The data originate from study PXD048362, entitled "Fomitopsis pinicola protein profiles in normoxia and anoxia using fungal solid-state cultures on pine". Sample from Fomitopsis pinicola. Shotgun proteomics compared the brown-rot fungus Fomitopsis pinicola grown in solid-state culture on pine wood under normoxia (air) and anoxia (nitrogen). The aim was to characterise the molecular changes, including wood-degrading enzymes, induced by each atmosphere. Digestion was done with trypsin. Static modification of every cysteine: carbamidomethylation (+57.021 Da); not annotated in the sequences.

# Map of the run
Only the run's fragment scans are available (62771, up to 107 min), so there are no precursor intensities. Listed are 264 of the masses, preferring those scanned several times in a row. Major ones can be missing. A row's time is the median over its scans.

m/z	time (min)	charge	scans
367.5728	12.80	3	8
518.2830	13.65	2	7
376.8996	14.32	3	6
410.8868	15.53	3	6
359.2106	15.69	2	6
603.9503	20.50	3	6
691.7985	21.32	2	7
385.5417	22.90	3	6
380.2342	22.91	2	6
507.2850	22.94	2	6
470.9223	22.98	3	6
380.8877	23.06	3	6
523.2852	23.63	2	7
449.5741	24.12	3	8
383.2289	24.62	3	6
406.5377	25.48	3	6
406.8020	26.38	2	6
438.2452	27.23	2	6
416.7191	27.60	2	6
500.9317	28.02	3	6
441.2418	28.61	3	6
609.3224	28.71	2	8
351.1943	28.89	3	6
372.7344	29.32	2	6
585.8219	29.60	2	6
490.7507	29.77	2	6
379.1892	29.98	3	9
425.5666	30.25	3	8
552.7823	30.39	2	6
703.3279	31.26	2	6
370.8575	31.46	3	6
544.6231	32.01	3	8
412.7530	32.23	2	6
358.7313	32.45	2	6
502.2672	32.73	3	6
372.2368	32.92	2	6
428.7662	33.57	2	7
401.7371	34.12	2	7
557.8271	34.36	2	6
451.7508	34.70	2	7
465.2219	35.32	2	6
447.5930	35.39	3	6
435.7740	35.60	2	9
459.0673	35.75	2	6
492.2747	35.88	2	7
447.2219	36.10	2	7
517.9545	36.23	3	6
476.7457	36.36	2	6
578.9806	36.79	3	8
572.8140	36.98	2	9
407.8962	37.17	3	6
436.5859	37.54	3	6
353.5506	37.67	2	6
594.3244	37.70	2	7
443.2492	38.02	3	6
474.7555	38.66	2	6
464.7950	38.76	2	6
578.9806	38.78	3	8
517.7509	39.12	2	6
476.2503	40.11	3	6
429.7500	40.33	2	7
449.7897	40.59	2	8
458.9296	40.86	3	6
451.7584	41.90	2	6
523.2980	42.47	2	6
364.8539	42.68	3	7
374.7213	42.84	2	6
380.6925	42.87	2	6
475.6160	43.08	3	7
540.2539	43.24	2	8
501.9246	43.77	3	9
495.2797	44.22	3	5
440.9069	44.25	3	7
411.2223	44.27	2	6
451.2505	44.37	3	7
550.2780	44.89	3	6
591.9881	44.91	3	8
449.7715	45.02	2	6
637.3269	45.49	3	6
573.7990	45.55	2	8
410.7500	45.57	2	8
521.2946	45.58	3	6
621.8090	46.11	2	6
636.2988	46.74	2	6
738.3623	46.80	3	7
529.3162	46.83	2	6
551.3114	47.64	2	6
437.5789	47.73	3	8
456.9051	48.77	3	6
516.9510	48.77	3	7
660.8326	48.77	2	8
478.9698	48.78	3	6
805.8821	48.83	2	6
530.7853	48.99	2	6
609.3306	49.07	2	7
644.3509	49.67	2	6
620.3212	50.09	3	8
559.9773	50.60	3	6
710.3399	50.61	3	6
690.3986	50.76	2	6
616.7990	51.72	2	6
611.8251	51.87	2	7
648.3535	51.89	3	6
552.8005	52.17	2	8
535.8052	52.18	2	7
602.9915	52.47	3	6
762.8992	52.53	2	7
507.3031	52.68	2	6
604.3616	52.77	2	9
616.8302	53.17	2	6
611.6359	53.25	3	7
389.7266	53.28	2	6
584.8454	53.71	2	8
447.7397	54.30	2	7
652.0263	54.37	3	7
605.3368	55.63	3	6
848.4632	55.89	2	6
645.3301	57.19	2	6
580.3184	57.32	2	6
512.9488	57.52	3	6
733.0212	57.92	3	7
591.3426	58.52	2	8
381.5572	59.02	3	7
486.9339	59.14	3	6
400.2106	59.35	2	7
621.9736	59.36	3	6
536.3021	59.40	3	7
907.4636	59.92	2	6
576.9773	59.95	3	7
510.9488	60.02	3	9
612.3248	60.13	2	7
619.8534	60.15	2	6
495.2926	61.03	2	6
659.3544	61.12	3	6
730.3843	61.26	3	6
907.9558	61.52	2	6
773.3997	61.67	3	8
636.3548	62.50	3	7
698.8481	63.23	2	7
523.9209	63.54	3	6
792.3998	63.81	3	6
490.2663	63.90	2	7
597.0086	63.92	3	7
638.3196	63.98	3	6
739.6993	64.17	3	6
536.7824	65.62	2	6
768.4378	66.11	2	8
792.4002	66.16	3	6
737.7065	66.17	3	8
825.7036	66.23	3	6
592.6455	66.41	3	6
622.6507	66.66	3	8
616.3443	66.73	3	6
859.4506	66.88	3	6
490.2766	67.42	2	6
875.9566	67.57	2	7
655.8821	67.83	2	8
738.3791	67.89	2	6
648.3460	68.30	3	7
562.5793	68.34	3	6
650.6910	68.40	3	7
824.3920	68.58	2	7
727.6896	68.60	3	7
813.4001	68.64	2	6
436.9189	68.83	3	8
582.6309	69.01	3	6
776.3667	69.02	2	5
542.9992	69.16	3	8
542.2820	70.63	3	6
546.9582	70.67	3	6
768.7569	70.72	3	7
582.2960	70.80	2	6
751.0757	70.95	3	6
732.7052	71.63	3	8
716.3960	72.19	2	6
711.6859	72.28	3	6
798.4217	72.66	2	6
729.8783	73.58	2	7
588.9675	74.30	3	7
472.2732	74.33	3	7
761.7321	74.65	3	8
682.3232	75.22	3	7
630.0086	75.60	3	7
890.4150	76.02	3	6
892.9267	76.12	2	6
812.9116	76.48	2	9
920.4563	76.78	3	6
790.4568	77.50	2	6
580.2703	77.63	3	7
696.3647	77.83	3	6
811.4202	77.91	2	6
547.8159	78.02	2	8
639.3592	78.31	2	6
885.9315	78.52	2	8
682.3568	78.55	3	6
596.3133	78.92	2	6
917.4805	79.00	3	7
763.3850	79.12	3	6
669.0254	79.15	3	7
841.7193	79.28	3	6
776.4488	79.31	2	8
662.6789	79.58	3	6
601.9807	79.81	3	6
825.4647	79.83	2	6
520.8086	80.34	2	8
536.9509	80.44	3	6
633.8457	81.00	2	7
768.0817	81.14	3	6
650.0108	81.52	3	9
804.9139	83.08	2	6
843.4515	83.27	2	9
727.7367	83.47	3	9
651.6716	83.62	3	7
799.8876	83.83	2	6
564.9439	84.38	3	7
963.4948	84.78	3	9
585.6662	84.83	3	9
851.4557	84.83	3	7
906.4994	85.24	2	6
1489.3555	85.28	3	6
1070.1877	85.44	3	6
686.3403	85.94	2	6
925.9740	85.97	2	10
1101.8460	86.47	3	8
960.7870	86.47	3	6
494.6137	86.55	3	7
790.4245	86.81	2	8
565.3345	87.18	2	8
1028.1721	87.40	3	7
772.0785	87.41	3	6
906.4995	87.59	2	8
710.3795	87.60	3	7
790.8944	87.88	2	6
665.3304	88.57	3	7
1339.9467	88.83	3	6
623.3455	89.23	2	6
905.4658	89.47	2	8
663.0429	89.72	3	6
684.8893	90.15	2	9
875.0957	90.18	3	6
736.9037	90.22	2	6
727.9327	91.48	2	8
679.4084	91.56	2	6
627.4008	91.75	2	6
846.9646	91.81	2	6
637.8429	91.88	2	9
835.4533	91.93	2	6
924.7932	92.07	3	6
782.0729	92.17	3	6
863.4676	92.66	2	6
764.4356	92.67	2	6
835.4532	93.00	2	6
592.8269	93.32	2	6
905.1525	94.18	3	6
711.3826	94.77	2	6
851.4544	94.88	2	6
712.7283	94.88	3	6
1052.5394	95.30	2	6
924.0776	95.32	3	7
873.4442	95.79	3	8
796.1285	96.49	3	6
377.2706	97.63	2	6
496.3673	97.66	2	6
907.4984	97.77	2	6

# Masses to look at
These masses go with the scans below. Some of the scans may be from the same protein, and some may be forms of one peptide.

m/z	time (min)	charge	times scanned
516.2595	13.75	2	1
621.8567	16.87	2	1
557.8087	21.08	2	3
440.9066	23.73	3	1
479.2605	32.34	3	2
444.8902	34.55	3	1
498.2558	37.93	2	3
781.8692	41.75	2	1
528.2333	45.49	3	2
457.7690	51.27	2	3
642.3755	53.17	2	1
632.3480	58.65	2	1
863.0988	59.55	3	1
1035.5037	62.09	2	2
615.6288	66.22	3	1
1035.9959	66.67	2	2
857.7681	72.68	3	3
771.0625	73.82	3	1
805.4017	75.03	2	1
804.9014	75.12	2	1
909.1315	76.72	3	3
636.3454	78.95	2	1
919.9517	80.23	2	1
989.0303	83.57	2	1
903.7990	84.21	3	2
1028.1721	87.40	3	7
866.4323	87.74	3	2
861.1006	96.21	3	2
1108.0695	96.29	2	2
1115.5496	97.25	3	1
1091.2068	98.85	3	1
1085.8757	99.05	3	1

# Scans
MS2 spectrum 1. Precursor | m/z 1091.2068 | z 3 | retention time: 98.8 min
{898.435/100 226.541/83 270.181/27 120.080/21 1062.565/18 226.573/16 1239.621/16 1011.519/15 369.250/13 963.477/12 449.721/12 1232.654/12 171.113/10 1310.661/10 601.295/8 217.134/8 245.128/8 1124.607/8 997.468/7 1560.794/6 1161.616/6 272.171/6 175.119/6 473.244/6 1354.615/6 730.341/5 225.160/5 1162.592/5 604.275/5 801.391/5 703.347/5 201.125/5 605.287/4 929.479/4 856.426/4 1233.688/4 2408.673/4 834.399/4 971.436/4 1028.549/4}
Sequences that fit: {"NALLHGDIEVVAVNDPFIDLEYMVYM[Oxidation]FK": "fairly confident, 90%"}
Annotated peaks: F immonium = 120.080 | internal VVA = 270.181 | internal VVAV = 369.250 | b9-H2O^2+ = 473.244 | y4 = 604.275 | y5 = 703.347 | y6 = 834.399 | y13^2+ = 856.426 | b9 = 963.477 | y7 = 997.468 | b10 = 1062.565 | b11 = 1161.616 | b12 = 1232.654 | y10 = 1354.615 | b15 = 1560.794

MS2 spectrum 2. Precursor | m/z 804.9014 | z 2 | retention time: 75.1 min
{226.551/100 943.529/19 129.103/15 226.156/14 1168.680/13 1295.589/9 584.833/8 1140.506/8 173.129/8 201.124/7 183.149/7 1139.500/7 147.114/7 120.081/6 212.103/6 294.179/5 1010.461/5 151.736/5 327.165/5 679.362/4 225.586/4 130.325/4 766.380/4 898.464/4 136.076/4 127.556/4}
Sequences that fit: {"SLIGVEDTDMYPIR": "fairly confident, 90%"}
Annotated peaks: Y immonium = 136.076 | a2 = 173.129 | b2 = 201.124 | y5 = 679.362 | y8 = 1010.461 | y9 = 1139.500 | y9 isotope = 1140.506 | y11 = 1295.589

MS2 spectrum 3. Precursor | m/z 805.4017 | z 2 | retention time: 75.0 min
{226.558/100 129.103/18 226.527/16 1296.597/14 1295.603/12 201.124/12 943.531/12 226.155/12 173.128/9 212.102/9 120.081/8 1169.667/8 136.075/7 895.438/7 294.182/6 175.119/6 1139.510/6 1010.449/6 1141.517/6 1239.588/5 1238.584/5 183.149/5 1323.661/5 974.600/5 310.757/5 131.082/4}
Sequences that fit: {"SLIGVEDTDMYPIR with an M+1 precursor": "confident, 99%"}
Annotated peaks: Y immonium = 136.075 | a2 = 173.128 | y1 = 175.119 | b2 = 201.124 | y7 = 895.438 | y8 = 1010.449 | y9 = 1139.510 | y10 = 1238.584 | y10 isotope = 1239.588 | y11 = 1295.603 | y11 isotope = 1296.597

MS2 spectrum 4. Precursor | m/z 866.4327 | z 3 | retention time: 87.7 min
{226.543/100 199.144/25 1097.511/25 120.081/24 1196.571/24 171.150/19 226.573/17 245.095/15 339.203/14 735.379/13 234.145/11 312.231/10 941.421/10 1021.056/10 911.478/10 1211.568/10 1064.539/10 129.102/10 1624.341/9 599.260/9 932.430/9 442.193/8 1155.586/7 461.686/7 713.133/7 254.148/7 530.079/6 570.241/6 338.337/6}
Sequences that fit: {"VVISAPSADAPM[Oxidation]FVVGVNLDSYDSK": "fairly confident, 90%"}
Annotated peaks: F immonium = 120.081 | y1-H2O = 129.102 | a2 = 171.150 | b2 = 199.144 | y2 = 234.145 | b3 = 312.231 | internal PSADA = 442.193 | y5 = 599.260 | b10 = 911.478 | y8 = 941.421 | y10 = 1097.511 | b12 = 1155.586 | y11 = 1196.571

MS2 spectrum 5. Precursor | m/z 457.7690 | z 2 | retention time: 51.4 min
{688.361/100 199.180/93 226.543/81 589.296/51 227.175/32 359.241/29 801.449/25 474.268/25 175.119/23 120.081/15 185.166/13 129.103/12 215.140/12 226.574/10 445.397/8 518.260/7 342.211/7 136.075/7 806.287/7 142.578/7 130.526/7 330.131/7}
Sequences that fit: {"LLVDDIAR": "confident, 99%"}
Annotated peaks: y1 = 175.119 | a2 = 199.180 | b2 = 227.175 | internal VDD = 330.131 | y3-NH3 = 342.211 | y3 = 359.241 | y4 = 474.268 | y5 = 589.296 | y6 = 688.361 | y7 = 801.449

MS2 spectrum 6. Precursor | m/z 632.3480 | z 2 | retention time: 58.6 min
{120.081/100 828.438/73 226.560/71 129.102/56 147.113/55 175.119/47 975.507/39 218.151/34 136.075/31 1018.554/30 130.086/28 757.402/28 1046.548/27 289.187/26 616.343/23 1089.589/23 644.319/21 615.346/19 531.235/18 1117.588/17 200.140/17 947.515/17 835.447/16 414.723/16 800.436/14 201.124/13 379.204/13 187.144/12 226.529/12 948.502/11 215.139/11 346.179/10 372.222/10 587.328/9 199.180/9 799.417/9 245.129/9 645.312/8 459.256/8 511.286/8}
Sequences that fit: {"RVCDLLAFAAK": "confident, 99%"}
Annotated peaks: F immonium = 120.081 | y1-H2O = 129.102 | y1-NH3 = 130.086 | y1 = 147.113 | y2-H2O = 200.140 | y2-NH3 = 201.124 | y2 = 218.151 | y3 = 289.187 | b6^2+ = 379.204 | b7^2+ = 414.723 | b4 = 531.235 | b5 = 644.319 | b6 = 757.402 | b7 = 828.438 | a8 = 947.515 | b8 = 975.507 | a9 = 1018.554 | b9 = 1046.548 | y10-H2O = 1089.589 | b10 = 1117.588

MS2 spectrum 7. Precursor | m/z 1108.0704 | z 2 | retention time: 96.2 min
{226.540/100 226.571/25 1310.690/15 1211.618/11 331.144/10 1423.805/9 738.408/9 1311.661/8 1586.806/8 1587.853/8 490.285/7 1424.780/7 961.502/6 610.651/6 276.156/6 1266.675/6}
Sequences that fit: {"WGSVGAAYIVESTGVFTTIEK": "fairly confident, 90%"}
Annotated peaks: y2 = 276.156 | b3 = 331.144 | y4 = 490.285 | y6 = 738.408 | y11 = 1211.618 | y12 = 1310.690 | y14 = 1586.806

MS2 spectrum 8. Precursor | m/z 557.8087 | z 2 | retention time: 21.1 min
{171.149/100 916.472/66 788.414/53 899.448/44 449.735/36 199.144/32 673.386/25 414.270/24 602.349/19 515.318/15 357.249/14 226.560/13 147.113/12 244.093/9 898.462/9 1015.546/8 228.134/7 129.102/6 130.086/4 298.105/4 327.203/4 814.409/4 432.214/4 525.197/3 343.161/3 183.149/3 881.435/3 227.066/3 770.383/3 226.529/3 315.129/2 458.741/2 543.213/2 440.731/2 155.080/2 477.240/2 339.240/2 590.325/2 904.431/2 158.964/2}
Sequences that fit: {"VVQDASTGPLK": "confident, 99%"}
Annotated peaks: y1-H2O = 129.102 | y1-NH3 = 130.086 | y1 = 147.113 | internal GP = 155.080 | a2 = 171.149 | b2 = 199.144 | internal VQ = 228.134 | internal QD = 244.093 | internal QDA = 315.129 | b3 = 327.203 | y3-H2O = 339.240 | internal VQD = 343.161 | y3 = 357.249 | y4 = 414.270 | y9-H2O^2+ = 449.735 | y9^2+ = 458.741 | y5 = 515.318 | y6 = 602.349 | y7 = 673.386 | y8 = 788.414 | y9-H2O = 898.462 | y9-NH3 = 899.448 | y9 = 916.472 | y10 = 1015.546

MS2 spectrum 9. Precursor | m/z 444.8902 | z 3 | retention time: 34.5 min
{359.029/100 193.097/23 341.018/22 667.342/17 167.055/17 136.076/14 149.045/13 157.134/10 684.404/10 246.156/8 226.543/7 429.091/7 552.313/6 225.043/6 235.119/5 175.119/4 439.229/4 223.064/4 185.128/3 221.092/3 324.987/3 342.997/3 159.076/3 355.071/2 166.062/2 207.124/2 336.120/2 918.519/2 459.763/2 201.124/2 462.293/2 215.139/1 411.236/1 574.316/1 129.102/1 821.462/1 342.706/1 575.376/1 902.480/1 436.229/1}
Sequences that fit: {"ANNDPFASLDLR": "doubtful, 25%"}
Annotated peaks: y1 = 175.119 | y7^2+ = 411.236 | y8^2+ = 459.763 | y7 = 821.462 | y8 = 918.519

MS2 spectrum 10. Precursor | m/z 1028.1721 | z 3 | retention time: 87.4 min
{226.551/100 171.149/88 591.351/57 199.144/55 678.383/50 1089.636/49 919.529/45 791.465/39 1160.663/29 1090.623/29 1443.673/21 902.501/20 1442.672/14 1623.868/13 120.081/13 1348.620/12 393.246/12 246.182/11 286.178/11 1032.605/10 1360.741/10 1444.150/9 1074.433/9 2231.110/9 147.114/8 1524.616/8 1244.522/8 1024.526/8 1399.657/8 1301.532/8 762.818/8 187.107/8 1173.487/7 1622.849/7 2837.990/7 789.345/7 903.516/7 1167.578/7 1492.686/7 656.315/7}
Sequences that fit: {"VVSTDFTGNDHSSIFDAEAGIQLSPTFVK": "confident, 99%"}
Annotated peaks: F immonium = 120.081 | y1 = 147.114 | a2 = 171.149 | internal VS = 187.107 | b2 = 199.144 | y2 = 246.182 | b3 = 286.178 | y3 = 393.246 | y5 = 591.351 | y6 = 678.383 | y7 = 791.465 | y8-NH3 = 902.501 | y8 = 919.529 | y9 = 1032.605 | y10 = 1089.636 | y11 = 1160.663 | y25^2+ = 1348.620 | y13 = 1360.741 | y27^2+ = 1442.672 | y15 = 1622.849

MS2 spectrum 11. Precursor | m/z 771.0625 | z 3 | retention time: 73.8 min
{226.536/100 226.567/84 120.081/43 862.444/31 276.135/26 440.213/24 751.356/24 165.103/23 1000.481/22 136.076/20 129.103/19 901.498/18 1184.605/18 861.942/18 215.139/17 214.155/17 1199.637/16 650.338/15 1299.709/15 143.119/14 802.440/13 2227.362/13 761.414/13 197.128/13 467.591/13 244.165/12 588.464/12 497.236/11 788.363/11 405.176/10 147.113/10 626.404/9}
Sequences that fit: {"FQEIAPGGLDVAIDAGTFHQPK": "fairly confident, 90%"}
Annotated peaks: F immonium = 120.081 | y1-H2O = 129.103 | y1 = 147.113 | y2 = 244.165 | b2 = 276.135 | b3 = 405.176 | internal PGGLD = 440.213 | y17^2+ = 861.942 | y17^2+ isotope = 862.444 | y9 = 1000.481 | y11 = 1184.605

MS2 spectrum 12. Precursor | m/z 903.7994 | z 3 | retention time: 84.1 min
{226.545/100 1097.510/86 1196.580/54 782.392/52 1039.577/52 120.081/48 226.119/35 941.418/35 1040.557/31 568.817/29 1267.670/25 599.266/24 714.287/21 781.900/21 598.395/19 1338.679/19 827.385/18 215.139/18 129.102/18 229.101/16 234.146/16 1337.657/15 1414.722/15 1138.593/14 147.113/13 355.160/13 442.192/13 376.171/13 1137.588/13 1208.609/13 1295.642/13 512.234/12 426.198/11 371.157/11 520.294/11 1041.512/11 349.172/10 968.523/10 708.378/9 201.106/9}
Against scan 4, this peptide measures about 112.10 Da heavier. The peaks in common include scan 4's y2, y5, y8, y10 and y11. Moved by the same mass: scan 4's b12 to 1267.670 (b13 here).
Sequences that fit: {"KVVISAPSADAPMFVVGVNLDSYDSK": "confident, 99%"}
Annotated peaks: F immonium = 120.081 | y1-H2O = 129.102 | y1 = 147.113 | internal PM-CO = 201.106 | internal PM = 229.101 | y2 = 234.146 | y3 = 349.172 | internal ADAP = 355.160 | internal PSAD = 371.157 | internal PMF = 376.171 | internal PSADA = 442.192 | y4 = 512.234 | b11^2+ = 520.294 | b12^2+ = 568.817 | b6 = 598.395 | y5 = 599.266 | y6 = 714.287 | y7 = 827.385 | y8 = 941.418 | b11 = 1039.577 | y10 = 1097.510 | y11 = 1196.580 | b13 = 1267.670 | y12 = 1295.642 | b14 = 1414.722

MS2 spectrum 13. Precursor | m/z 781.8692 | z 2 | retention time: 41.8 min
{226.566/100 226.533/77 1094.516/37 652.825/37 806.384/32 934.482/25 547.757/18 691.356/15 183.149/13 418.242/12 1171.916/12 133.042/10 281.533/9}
Sequences that fit: {"[Acetyl]-SEPLCKDCISGVR": "confident, 99%"}
Annotated peaks: C(cam) immonium = 133.042 | y4 = 418.242 | y9^2+ = 547.757 | y11^2+ = 652.825 | y6 = 691.356 | y7 = 806.384 | y8 = 934.482 | y9 = 1094.516

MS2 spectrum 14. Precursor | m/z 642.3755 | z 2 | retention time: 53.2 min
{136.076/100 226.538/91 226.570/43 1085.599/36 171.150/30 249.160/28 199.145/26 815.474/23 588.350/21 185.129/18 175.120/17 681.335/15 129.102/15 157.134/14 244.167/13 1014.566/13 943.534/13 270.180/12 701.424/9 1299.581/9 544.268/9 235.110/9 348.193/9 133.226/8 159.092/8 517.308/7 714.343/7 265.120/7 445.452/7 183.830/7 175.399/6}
Sequences that fit: {"VVAAQNIAASLAR": "confident, 99%"}
Annotated peaks: a2 = 171.150 | y1 = 175.120 | b2 = 199.145 | b3 = 270.180 | y5 = 517.308 | y6 = 588.350 | y7 = 701.424 | y8 = 815.474 | y9 = 943.534 | y10 = 1014.566 | y11 = 1085.599

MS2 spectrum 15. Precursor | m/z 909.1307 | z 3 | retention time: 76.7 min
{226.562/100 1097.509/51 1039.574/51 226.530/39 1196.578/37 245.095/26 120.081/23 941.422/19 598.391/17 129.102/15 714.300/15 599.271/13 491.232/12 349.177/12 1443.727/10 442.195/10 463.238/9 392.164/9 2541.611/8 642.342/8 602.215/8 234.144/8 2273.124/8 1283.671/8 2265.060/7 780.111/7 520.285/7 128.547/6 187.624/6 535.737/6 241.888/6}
Against scan 12, this peptide measures about 15.99 Da heavier. The peaks in common include that scan's b11^2+, y2, y3, y5, y6, y8, y10 and y11. Shifted by that mass: that scan's b13 to 1283.671.
Sequences that fit: {"KVVISAPSADAPM[Oxidation]FVVGVNLDSYDSK": "fairly confident, 90%"}
Annotated peaks: F immonium = 120.081 | y1-H2O = 129.102 | y2 = 234.144 | internal PM[Oxidation] = 245.095 | y3 = 349.177 | internal PM[Oxidation]F = 392.164 | internal PSADA = 442.195 | internal PM[Oxidation]FV = 491.232 | b11^2+ = 520.285 | b6 = 598.391 | y5 = 599.271 | b13^2+ = 642.342 | y6 = 714.300 | y8 = 941.422 | b11 = 1039.574 | y10 = 1097.509 | y11 = 1196.578 | b13 = 1283.671

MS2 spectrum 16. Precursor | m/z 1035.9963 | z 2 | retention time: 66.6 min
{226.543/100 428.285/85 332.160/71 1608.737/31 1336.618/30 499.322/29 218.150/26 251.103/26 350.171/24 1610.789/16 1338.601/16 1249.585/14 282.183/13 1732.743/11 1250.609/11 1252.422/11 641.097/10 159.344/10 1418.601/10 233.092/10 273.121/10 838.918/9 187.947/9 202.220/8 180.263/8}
Sequences that fit: {"YSVISNASCTTN[Deamidated]CLAPLAK": "fairly confident, 85%"}
Annotated peaks: y2 = 218.150 | b2-H2O = 233.092 | b2 = 251.103 | internal SNA = 273.121 | internal LAP = 282.183 | b3-H2O = 332.160 | b3 = 350.171 | y4 = 428.285 | y5 = 499.322 | y11 = 1249.585 | y12 = 1336.618 | y15 = 1608.737

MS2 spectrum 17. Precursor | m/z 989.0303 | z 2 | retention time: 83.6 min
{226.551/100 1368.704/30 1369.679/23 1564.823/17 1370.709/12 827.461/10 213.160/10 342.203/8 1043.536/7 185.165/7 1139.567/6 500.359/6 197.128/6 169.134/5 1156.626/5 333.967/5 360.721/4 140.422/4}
Sequences that fit: {"VIEAPVPDISEPDDVILR": "fairly confident, 90%"}
Annotated peaks: a2 = 185.165 | b2 = 213.160 | b3 = 342.203 | y4 = 500.359 | y7 = 827.461 | y9 = 1043.536 | y10 = 1156.626 | y12 = 1368.704 | y14 = 1564.823

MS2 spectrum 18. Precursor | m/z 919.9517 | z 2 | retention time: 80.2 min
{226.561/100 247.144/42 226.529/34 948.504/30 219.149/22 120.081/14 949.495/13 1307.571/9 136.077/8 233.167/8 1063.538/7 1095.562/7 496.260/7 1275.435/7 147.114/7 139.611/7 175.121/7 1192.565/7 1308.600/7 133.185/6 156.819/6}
Sequences that fit: {"VFLTADEDPNQLWYK": "confident, 99%"}
Annotated peaks: F immonium = 120.081 | Y immonium = 136.077 | y1 = 147.114 | a2 = 219.149 | b2 = 247.144 | y3 = 496.260 | y7 = 948.504 | y8 = 1063.538 | y9 = 1192.565 | y10 = 1307.571

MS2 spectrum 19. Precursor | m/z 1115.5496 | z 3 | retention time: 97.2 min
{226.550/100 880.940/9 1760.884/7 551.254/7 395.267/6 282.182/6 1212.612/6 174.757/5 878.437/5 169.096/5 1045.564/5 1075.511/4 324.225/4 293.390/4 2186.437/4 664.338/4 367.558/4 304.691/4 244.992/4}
Sequences that fit: {"APLLINSCEVDPQFPPESQKIADELFGDSK": "tentative, 60%"}
Annotated peaks: b2 = 169.096 | b3 = 282.182 | b4 = 395.267 | y16^2+ = 880.940 | b11 = 1212.612 | y16 = 1760.884

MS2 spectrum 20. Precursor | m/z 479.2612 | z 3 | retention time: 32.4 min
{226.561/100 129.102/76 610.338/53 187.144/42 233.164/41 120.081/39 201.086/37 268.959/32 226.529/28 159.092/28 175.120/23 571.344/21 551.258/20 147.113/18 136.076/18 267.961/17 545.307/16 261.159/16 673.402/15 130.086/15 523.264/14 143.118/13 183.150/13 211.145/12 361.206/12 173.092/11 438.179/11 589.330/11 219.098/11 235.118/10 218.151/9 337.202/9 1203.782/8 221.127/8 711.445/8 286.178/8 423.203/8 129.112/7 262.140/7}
Sequences that fit: {"HGENIWKPIVDK": "confident, 98%"}
Annotated peaks: y1-H2O = 129.102 | y1-NH3 = 130.086 | y1 = 147.113 | W immonium = 159.092 | y2 = 262.140 | y5^2+ = 286.178 | y3 = 361.206 | b4 = 438.179 | a5 = 523.264 | b5 = 551.258 | y5 = 571.344

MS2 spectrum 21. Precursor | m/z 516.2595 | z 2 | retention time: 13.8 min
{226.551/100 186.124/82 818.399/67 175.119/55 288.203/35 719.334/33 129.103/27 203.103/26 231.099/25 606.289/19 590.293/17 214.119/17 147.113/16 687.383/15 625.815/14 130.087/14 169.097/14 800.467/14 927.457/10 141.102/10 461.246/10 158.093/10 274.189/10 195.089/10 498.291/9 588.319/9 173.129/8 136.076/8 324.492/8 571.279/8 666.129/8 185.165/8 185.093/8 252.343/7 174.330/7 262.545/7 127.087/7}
Sequences that fit: {"NVVEEQTGR": "confident, 99%"}
Annotated peaks: y1-NH3 = 158.093 | y1 = 175.119 | a2 = 186.124 | b2 = 214.119 | y4 = 461.246 | b5 = 571.279 | y5 = 590.293 | y6 = 719.334 | y7 = 818.399

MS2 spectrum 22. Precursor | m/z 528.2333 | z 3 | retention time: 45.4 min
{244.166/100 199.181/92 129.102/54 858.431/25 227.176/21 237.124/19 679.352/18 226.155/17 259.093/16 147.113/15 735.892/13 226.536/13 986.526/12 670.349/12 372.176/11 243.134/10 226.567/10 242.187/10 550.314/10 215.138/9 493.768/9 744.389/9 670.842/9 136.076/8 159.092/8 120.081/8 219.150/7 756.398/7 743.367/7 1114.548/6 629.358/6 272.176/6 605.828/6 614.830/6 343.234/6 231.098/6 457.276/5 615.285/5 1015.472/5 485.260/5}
Sequences that fit: {"TYWDGCNHGFAVR": "tentative, 60%"}
Annotated peaks: F immonium = 120.081 | Y immonium = 136.076 | W immonium = 159.092 | a2 = 237.124
Looks chimeric with: LLEELKNDTANVPK/3 at m/z 528.63, with y1 = 147.113 | b2 = 227.176 | y2 = 244.166 | y3 = 343.234 | y4 = 457.276 | b4 = 485.260 | y6 = 629.358 | y7 = 744.389 | y8 = 858.431 | y9 = 986.526

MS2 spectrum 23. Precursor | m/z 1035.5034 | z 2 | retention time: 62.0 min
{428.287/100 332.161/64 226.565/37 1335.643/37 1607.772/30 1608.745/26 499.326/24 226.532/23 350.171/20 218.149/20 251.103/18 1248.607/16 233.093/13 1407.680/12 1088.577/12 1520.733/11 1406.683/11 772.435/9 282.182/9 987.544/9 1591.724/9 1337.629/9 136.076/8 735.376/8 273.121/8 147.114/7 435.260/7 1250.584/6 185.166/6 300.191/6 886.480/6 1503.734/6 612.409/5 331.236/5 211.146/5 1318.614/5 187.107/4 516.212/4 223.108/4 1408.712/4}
Relative to scan 16, the neutral mass is about 0.99 Da lighter. Shared peaks include that scan's b2, b3, y2, y4 and y5. Moved by the same mass: that scan's y11 to 1248.607, y12 to 1335.643, y15 to 1607.772.
Sequences that fit: {"YSVISNASCTTNCLAPLAK": "confident, 99%"}
Annotated peaks: Y immonium = 136.076 | y1 = 147.114 | internal SV = 187.107 | internal PL = 211.146 | y2 = 218.149 | a2 = 223.108 | b2-H2O = 233.093 | b2 = 251.103 | internal SNA = 273.121 | internal LAP = 282.182 | internal SVI = 300.191 | y3 = 331.236 | b3-H2O = 332.161 | b3 = 350.171 | y4 = 428.287 | y5 = 499.326 | y6 = 612.409 | b7 = 735.376 | y7 = 772.435 | y8 = 886.480 | y9 = 987.544 | y10 = 1088.577 | y11 = 1248.607 | y12-NH3 = 1318.614 | y12 = 1335.643 | y13 = 1406.683 | y13 isotope = 1407.680 | y14 = 1520.733 | y15 = 1607.772

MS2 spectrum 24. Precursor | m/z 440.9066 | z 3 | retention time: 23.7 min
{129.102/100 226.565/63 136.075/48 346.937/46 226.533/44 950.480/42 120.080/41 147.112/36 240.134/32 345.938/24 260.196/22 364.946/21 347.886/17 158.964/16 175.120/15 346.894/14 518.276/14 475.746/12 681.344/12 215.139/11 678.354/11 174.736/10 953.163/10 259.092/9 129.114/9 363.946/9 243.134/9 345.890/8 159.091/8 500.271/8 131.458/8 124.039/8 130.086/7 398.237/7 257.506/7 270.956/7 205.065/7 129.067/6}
Sequences that fit: {"LEKPATYEEIK": "confident, 99%"}
Annotated peaks: y1-H2O = 129.102 | y1-NH3 = 130.086 | Y immonium = 136.075 | y1 = 147.112 | a2 = 215.139 | b2 = 243.134 | y2 = 260.196 | internal KPAT = 398.237 | y8^2+ = 475.746 | y4-H2O = 500.271 | y4 = 518.276 | y5 = 681.344 | y8 = 950.480

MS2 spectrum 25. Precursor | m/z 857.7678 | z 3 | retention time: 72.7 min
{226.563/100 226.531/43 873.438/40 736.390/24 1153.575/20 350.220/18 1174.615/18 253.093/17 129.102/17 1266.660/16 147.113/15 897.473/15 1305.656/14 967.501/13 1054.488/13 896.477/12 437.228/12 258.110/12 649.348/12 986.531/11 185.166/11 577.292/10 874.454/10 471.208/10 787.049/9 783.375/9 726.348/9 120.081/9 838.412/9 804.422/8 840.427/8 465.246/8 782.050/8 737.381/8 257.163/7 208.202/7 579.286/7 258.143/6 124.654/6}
Sequences that fit: {"VIHDNFGIAEGLMSTIHSTTATQK": "confident, 99%"}
Annotated peaks: F immonium = 120.081 | y1-H2O = 129.102 | y1 = 147.113 | a2 = 185.166 | internal HD = 253.093 | y2-H2O = 257.163 | internal AEG = 258.110 | y2-NH3 = 258.143 | b3 = 350.220 | y8^2+ = 437.228 | b4 = 465.246 | b11^2+ = 577.292 | b5 = 579.286 | y6 = 649.348 | b6 = 726.348 | y7 = 736.390 | b7 = 783.375 | y22^3+ = 787.049 | y16^2+ = 838.412 | y8 = 873.438 | b8 = 896.477 | b9 = 967.501 | y9 = 986.531 | b11 = 1153.575 | y11 = 1174.615 | b12 = 1266.660 | y12 = 1305.656

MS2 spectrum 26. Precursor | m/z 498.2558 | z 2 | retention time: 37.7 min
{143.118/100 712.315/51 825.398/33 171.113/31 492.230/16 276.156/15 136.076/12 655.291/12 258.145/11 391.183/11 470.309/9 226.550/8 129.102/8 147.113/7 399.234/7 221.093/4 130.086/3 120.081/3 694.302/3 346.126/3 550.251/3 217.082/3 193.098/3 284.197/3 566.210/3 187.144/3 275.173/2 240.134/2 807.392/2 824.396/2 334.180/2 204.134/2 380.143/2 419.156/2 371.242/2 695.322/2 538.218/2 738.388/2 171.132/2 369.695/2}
Sequences that fit: {"GILGYTDEK": "confident, 99%"}
Annotated peaks: y1-H2O = 129.102 | y1-NH3 = 130.086 | Y immonium = 136.076 | a2 = 143.118 | y1 = 147.113 | b2 = 171.113 | internal GY-CO = 193.098 | internal TD = 217.082 | internal GY = 221.093 | y2-H2O = 258.145 | y2 = 276.156 | b3 = 284.197 | internal TDE = 346.126 | internal YTD = 380.143 | y3 = 391.183 | y4 = 492.230 | y5 = 655.291 | y6-H2O = 694.302 | y6 = 712.315 | y7-H2O = 807.392 | y7 = 825.398

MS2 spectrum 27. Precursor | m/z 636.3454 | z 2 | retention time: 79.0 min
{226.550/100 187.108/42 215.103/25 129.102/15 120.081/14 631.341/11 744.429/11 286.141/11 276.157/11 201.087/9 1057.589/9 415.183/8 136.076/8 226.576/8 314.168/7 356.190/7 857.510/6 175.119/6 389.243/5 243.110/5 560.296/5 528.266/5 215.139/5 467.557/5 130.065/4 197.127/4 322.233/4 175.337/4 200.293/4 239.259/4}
Sequences that fit: {"DVAELIAGNLKE": "confident, 99%"}
Annotated peaks: a2 = 187.108 | internal AE = 201.087 | b2 = 215.103 | internal AGN = 243.110 | y2 = 276.157 | b3 = 286.141 | y3 = 389.243 | b4 = 415.183 | b5 = 528.266 | y6 = 631.341 | y7 = 744.429 | y8 = 857.510 | y10 = 1057.589

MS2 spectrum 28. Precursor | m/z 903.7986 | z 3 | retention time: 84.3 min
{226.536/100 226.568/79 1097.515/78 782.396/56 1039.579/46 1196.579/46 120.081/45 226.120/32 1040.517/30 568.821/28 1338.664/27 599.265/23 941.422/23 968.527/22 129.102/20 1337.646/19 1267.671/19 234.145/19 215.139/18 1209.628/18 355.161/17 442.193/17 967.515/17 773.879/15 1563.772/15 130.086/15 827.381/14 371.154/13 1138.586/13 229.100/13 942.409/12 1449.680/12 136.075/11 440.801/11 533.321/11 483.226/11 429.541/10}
The same precursor as scan 12 and at about the same time. Recurring here: scan 12's b12^2+, b13, y2, y5, y7, y8, y10 and y11.
Sequences that fit: {"KVVISAPSADAPMFVVGVNLDSYDSK": "fairly confident, 90%"}
Annotated peaks: F immonium = 120.081 | y1-H2O = 129.102 | y1-NH3 = 130.086 | Y immonium = 136.075 | y2 = 234.145 | internal ADAP = 355.161 | internal PSAD = 371.154 | internal PSADA = 442.193 | b12^2+ = 568.821 | y5 = 599.265 | y7 = 827.381 | y8 = 941.422 | b11 = 1039.579 | y10 = 1097.515 | y11 = 1196.579 | b13 = 1267.671

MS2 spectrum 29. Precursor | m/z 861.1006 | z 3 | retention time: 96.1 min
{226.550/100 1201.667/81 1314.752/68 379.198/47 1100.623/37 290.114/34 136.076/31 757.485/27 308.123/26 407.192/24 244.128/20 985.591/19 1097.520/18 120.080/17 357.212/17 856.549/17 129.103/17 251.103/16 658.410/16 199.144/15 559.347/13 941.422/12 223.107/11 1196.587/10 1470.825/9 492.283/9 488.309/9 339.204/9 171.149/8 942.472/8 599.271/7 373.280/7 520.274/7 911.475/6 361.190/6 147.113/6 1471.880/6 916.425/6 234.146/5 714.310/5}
Relative to scan 4, this peptide measures about 16.00 Da lighter. The peaks in common include that scan's b2, b10, y2, y5, y8, y10 and y11.
Sequences that fit: {"VVISAPSADAPMFVVGVNLDSYDSK": "fairly confident, 90%"}
Annotated peaks: F immonium = 120.080 | y1-H2O = 129.103 | Y immonium = 136.076 | y1 = 147.113 | a2 = 171.149 | b2 = 199.144 | y2 = 234.146 | y5 = 599.271 | b10 = 911.475 | y8 = 941.422 | y10 = 1097.520 | y11 = 1196.587
Looks chimeric with: YSGILTDEAIVADLLK/2 at m/z 860.97, with b2 = 251.103 | b3 = 308.123 | y3 = 373.280 | y4 = 488.309 | y5 = 559.347

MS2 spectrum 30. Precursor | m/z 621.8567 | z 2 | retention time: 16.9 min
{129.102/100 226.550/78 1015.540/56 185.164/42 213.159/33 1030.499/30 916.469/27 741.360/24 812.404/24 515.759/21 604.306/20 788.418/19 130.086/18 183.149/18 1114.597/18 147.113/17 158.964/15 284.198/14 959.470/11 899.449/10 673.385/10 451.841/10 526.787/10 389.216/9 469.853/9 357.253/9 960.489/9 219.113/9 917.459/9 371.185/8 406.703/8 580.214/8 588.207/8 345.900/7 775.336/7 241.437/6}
Against scan 8, this peptide measures about 128.10 Da heavier. Shared peaks include scan 8's y1, y3, y7, y8, y9 and y10.
Sequences that fit: {"KVVQDASTGPLK": "confident, 99%"}
Annotated peaks: y1-H2O = 129.102 | y1-NH3 = 130.086 | y1 = 147.113 | y3 = 357.253 | b8-NH3^2+ = 406.703 | y7 = 673.385 | y8 = 788.418 | b8-NH3 = 812.404 | y9-NH3 = 899.449 | y9 = 916.469 | y10 = 1015.540 | y11 = 1114.597

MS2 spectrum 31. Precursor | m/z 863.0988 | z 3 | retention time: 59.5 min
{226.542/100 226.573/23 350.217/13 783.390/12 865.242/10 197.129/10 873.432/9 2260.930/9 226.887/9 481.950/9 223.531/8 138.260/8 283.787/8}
Relative to scan 25, this peptide measures about 15.99 Da heavier. Shared peaks include scan 25's b3, b7 and y8.
Sequences that fit: {"VIHDNFGIAEGLM[Oxidation]STIHSTTATQK": "tentative, 60%"}
Annotated peaks: b3 = 350.217 | b7 = 783.390 | y8 = 873.432

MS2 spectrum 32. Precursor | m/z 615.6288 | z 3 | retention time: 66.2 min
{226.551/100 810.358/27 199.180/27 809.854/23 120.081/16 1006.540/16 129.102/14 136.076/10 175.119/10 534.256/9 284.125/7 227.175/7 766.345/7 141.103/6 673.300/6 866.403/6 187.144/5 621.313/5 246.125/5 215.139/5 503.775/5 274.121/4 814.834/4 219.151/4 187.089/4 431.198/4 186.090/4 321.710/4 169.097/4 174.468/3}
Sequences that fit: {"LISWYDNEWGYSRR": "fairly confident, 90%"}
Annotated peaks: Y immonium = 136.076 | y1 = 175.119 | a2 = 199.180 | b2 = 227.175 | y8^2+ = 534.256 | y5-NH3 = 621.313 | y10^2+ = 673.300 | y11^2+ = 766.345 | y12^2+ = 809.854 | y12^2+ isotope = 810.358 | y13^2+ = 866.403

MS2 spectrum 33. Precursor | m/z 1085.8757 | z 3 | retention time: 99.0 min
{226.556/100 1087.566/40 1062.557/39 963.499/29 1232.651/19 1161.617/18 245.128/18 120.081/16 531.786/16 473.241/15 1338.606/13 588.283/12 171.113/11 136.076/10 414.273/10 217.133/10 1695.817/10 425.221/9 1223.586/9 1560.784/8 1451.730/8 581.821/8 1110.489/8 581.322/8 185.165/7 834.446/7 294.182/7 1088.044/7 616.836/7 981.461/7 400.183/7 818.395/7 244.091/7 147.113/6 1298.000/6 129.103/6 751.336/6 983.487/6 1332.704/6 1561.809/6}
Relative to scan 1, this peptide measures about 15.99 Da lighter. Shared peaks include scan 1's b9, b10, b11, b12 and b15. Shifted by that mass: that scan's y4 to 588.283, y6 to 818.395, y7 to 981.461, y10 to 1338.606.
Sequences that fit: {"NALLHGDIEVVAVNDPFIDLEYMVYMFK": "confident, 99%"}
Annotated peaks: F immonium = 120.081 | y1-H2O = 129.103 | Y immonium = 136.076 | y1 = 147.113 | internal VA = 171.113 | internal PF-CO = 217.133 | internal PF = 245.128 | y2 = 294.182 | internal AVND = 400.183 | y3 = 425.221 | b9-H2O^2+ = 473.241 | b10^2+ = 531.786 | b11^2+ = 581.322 | b11^2+ isotope = 581.821 | y4 = 588.283 | b12^2+ = 616.836 | y6 = 818.395 | b8 = 834.446 | b9 = 963.499 | y7 = 981.461 | b10 = 1062.557 | y8 = 1110.489 | b11 = 1161.617 | y9 = 1223.586 | b12 = 1232.651 | y10 = 1338.606 | b15 = 1560.784 | y13 = 1695.817

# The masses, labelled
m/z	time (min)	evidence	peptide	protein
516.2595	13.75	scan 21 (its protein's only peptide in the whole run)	NVVEEQTGR	F-box domain-containing protein (S8FEE6) (rests on one peptide)
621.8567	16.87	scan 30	KVVQDASTGPLK	Glyceraldehyde-3-phosphate dehydrogenase (S8FB90)
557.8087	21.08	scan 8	VVQDASTGPLK	Glyceraldehyde-3-phosphate dehydrogenase (S8FB90)
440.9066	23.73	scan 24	LEKPATYEEIK	Glyceraldehyde-3-phosphate dehydrogenase (S8FB90)
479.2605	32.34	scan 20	HGENIWKPIVDK	Dienelactone hydrolase domain-containing protein (S8E9J1)
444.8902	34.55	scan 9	ANNDPFASLDLR (only a guess)	Uncharacterized protein (S8FA02), if the peptide is right
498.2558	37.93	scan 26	GILGYTDEK	Glyceraldehyde-3-phosphate dehydrogenase (S8FB90)
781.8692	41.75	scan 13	[Acetyl]-SEPLCKDCISGVR	Dienelactone hydrolase domain-containing protein (S8E9J1)
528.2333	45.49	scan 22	TYWDGCNHGFAVR (uncertain)	Dienelactone hydrolase domain-containing protein (S8E9J1), if the peptide is right
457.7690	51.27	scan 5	LLVDDIAR	Dienelactone hydrolase domain-containing protein (S8E9J1)
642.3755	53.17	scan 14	VVAAQNIAASLAR	Uncharacterized protein (S8FA02)
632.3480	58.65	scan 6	RVCDLLAFAAK	Glyceraldehyde-3-phosphate dehydrogenase (S8FB90)
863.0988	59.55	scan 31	VIHDNFGIAEGLM[Oxidation]STIHSTTATQK (uncertain)	Glyceraldehyde-3-phosphate dehydrogenase (S8FB90), if the peptide is right
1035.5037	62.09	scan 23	YSVISNASCTTNCLAPLAK	Glyceraldehyde-3-phosphate dehydrogenase (S8FB90)
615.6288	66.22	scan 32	LISWYDNEWGYSRR	Glyceraldehyde-3-phosphate dehydrogenase (S8FB90)
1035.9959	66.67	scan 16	YSVISNASCTTN[Deamidated]CLAPLAK	Glyceraldehyde-3-phosphate dehydrogenase (S8FB90)
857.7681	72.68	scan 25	VIHDNFGIAEGLMSTIHSTTATQK	Glyceraldehyde-3-phosphate dehydrogenase (S8FB90)
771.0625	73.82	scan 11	FQEIAPGGLDVAIDAGTFHQPK	GroES-like protein (S8EKR1)
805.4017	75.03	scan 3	SLIGVEDTDMYPIR with an M+1 precursor	FAD dependent oxidoreductase domain-containing protein (S8G0B1)
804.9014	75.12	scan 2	SLIGVEDTDMYPIR	FAD dependent oxidoreductase domain-containing protein (S8G0B1)
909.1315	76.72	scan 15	KVVISAPSADAPM[Oxidation]FVVGVNLDSYDSK	Glyceraldehyde-3-phosphate dehydrogenase (S8FB90)
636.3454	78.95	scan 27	DVAELIAGNLKE	FAD dependent oxidoreductase domain-containing protein (S8G0B1)
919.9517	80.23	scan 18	VFLTADEDPNQLWYK	FAD dependent oxidoreductase domain-containing protein (S8G0B1)
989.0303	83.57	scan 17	VIEAPVPDISEPDDVILR	GroES-like protein (S8EKR1)
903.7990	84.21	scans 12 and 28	KVVISAPSADAPMFVVGVNLDSYDSK	Glyceraldehyde-3-phosphate dehydrogenase (S8FB90)
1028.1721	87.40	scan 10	VVSTDFTGNDHSSIFDAEAGIQLSPTFVK	Glyceraldehyde-3-phosphate dehydrogenase (S8FB90)
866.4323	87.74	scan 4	VVISAPSADAPM[Oxidation]FVVGVNLDSYDSK	Glyceraldehyde-3-phosphate dehydrogenase (S8FB90)
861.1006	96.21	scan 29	VVISAPSADAPMFVVGVNLDSYDSK	Glyceraldehyde-3-phosphate dehydrogenase (S8FB90)
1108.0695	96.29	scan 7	WGSVGAAYIVESTGVFTTIEK	Glyceraldehyde-3-phosphate dehydrogenase (S8FB90)
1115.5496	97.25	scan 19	APLLINSCEVDPQFPPESQKIADELFGDSK (uncertain)	Dienelactone hydrolase domain-containing protein (S8E9J1), if the peptide is right
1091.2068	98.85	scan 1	NALLHGDIEVVAVNDPFIDLEYMVYM[Oxidation]FK	Glyceraldehyde-3-phosphate dehydrogenase (S8FB90)
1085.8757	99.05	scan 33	NALLHGDIEVVAVNDPFIDLEYMVYMFK	Glyceraldehyde-3-phosphate dehydrogenase (S8FB90)

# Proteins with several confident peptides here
- Scans 1, 4, 6, 7, 8, 10, 12, 15, 16, 23, 24, 25, 26, 28, 29, 30, 32 and 33: 13 peptides of Glyceraldehyde-3-phosphate dehydrogenase (FOMPIDRAFT_1024445, S8FB90, Fomitopsis schrenkii). These scans cover residues 20-47, 86-106, 117-185 and 248-332 of its 337 residues. Scan 31 may belong here too.
- Scans 2, 3, 18 and 27: 3 peptides of FAD dependent oxidoreductase domain-containing protein (FOMPIDRAFT_1022029, S8G0B1, Fomitopsis schrenkii). These scans cover residues 102-116, 196-209 and 356-367 of its 367 residues.
- Scans 5, 13 and 20: 3 peptides of Dienelactone hydrolase domain-containing protein (FOMPIDRAFT_97218, S8E9J1, Fomitopsis schrenkii). These scans cover residues 2-14, 62-69 and 107-118 of its 254 residues. Scans 19 and 22 may belong here too.
- Scans 11 and 17: 2 peptides of GroES-like protein (FOMPIDRAFT_1115061, S8EKR1, Fomitopsis schrenkii). These scans cover residues 34-51 and 266-287 of its 428 residues.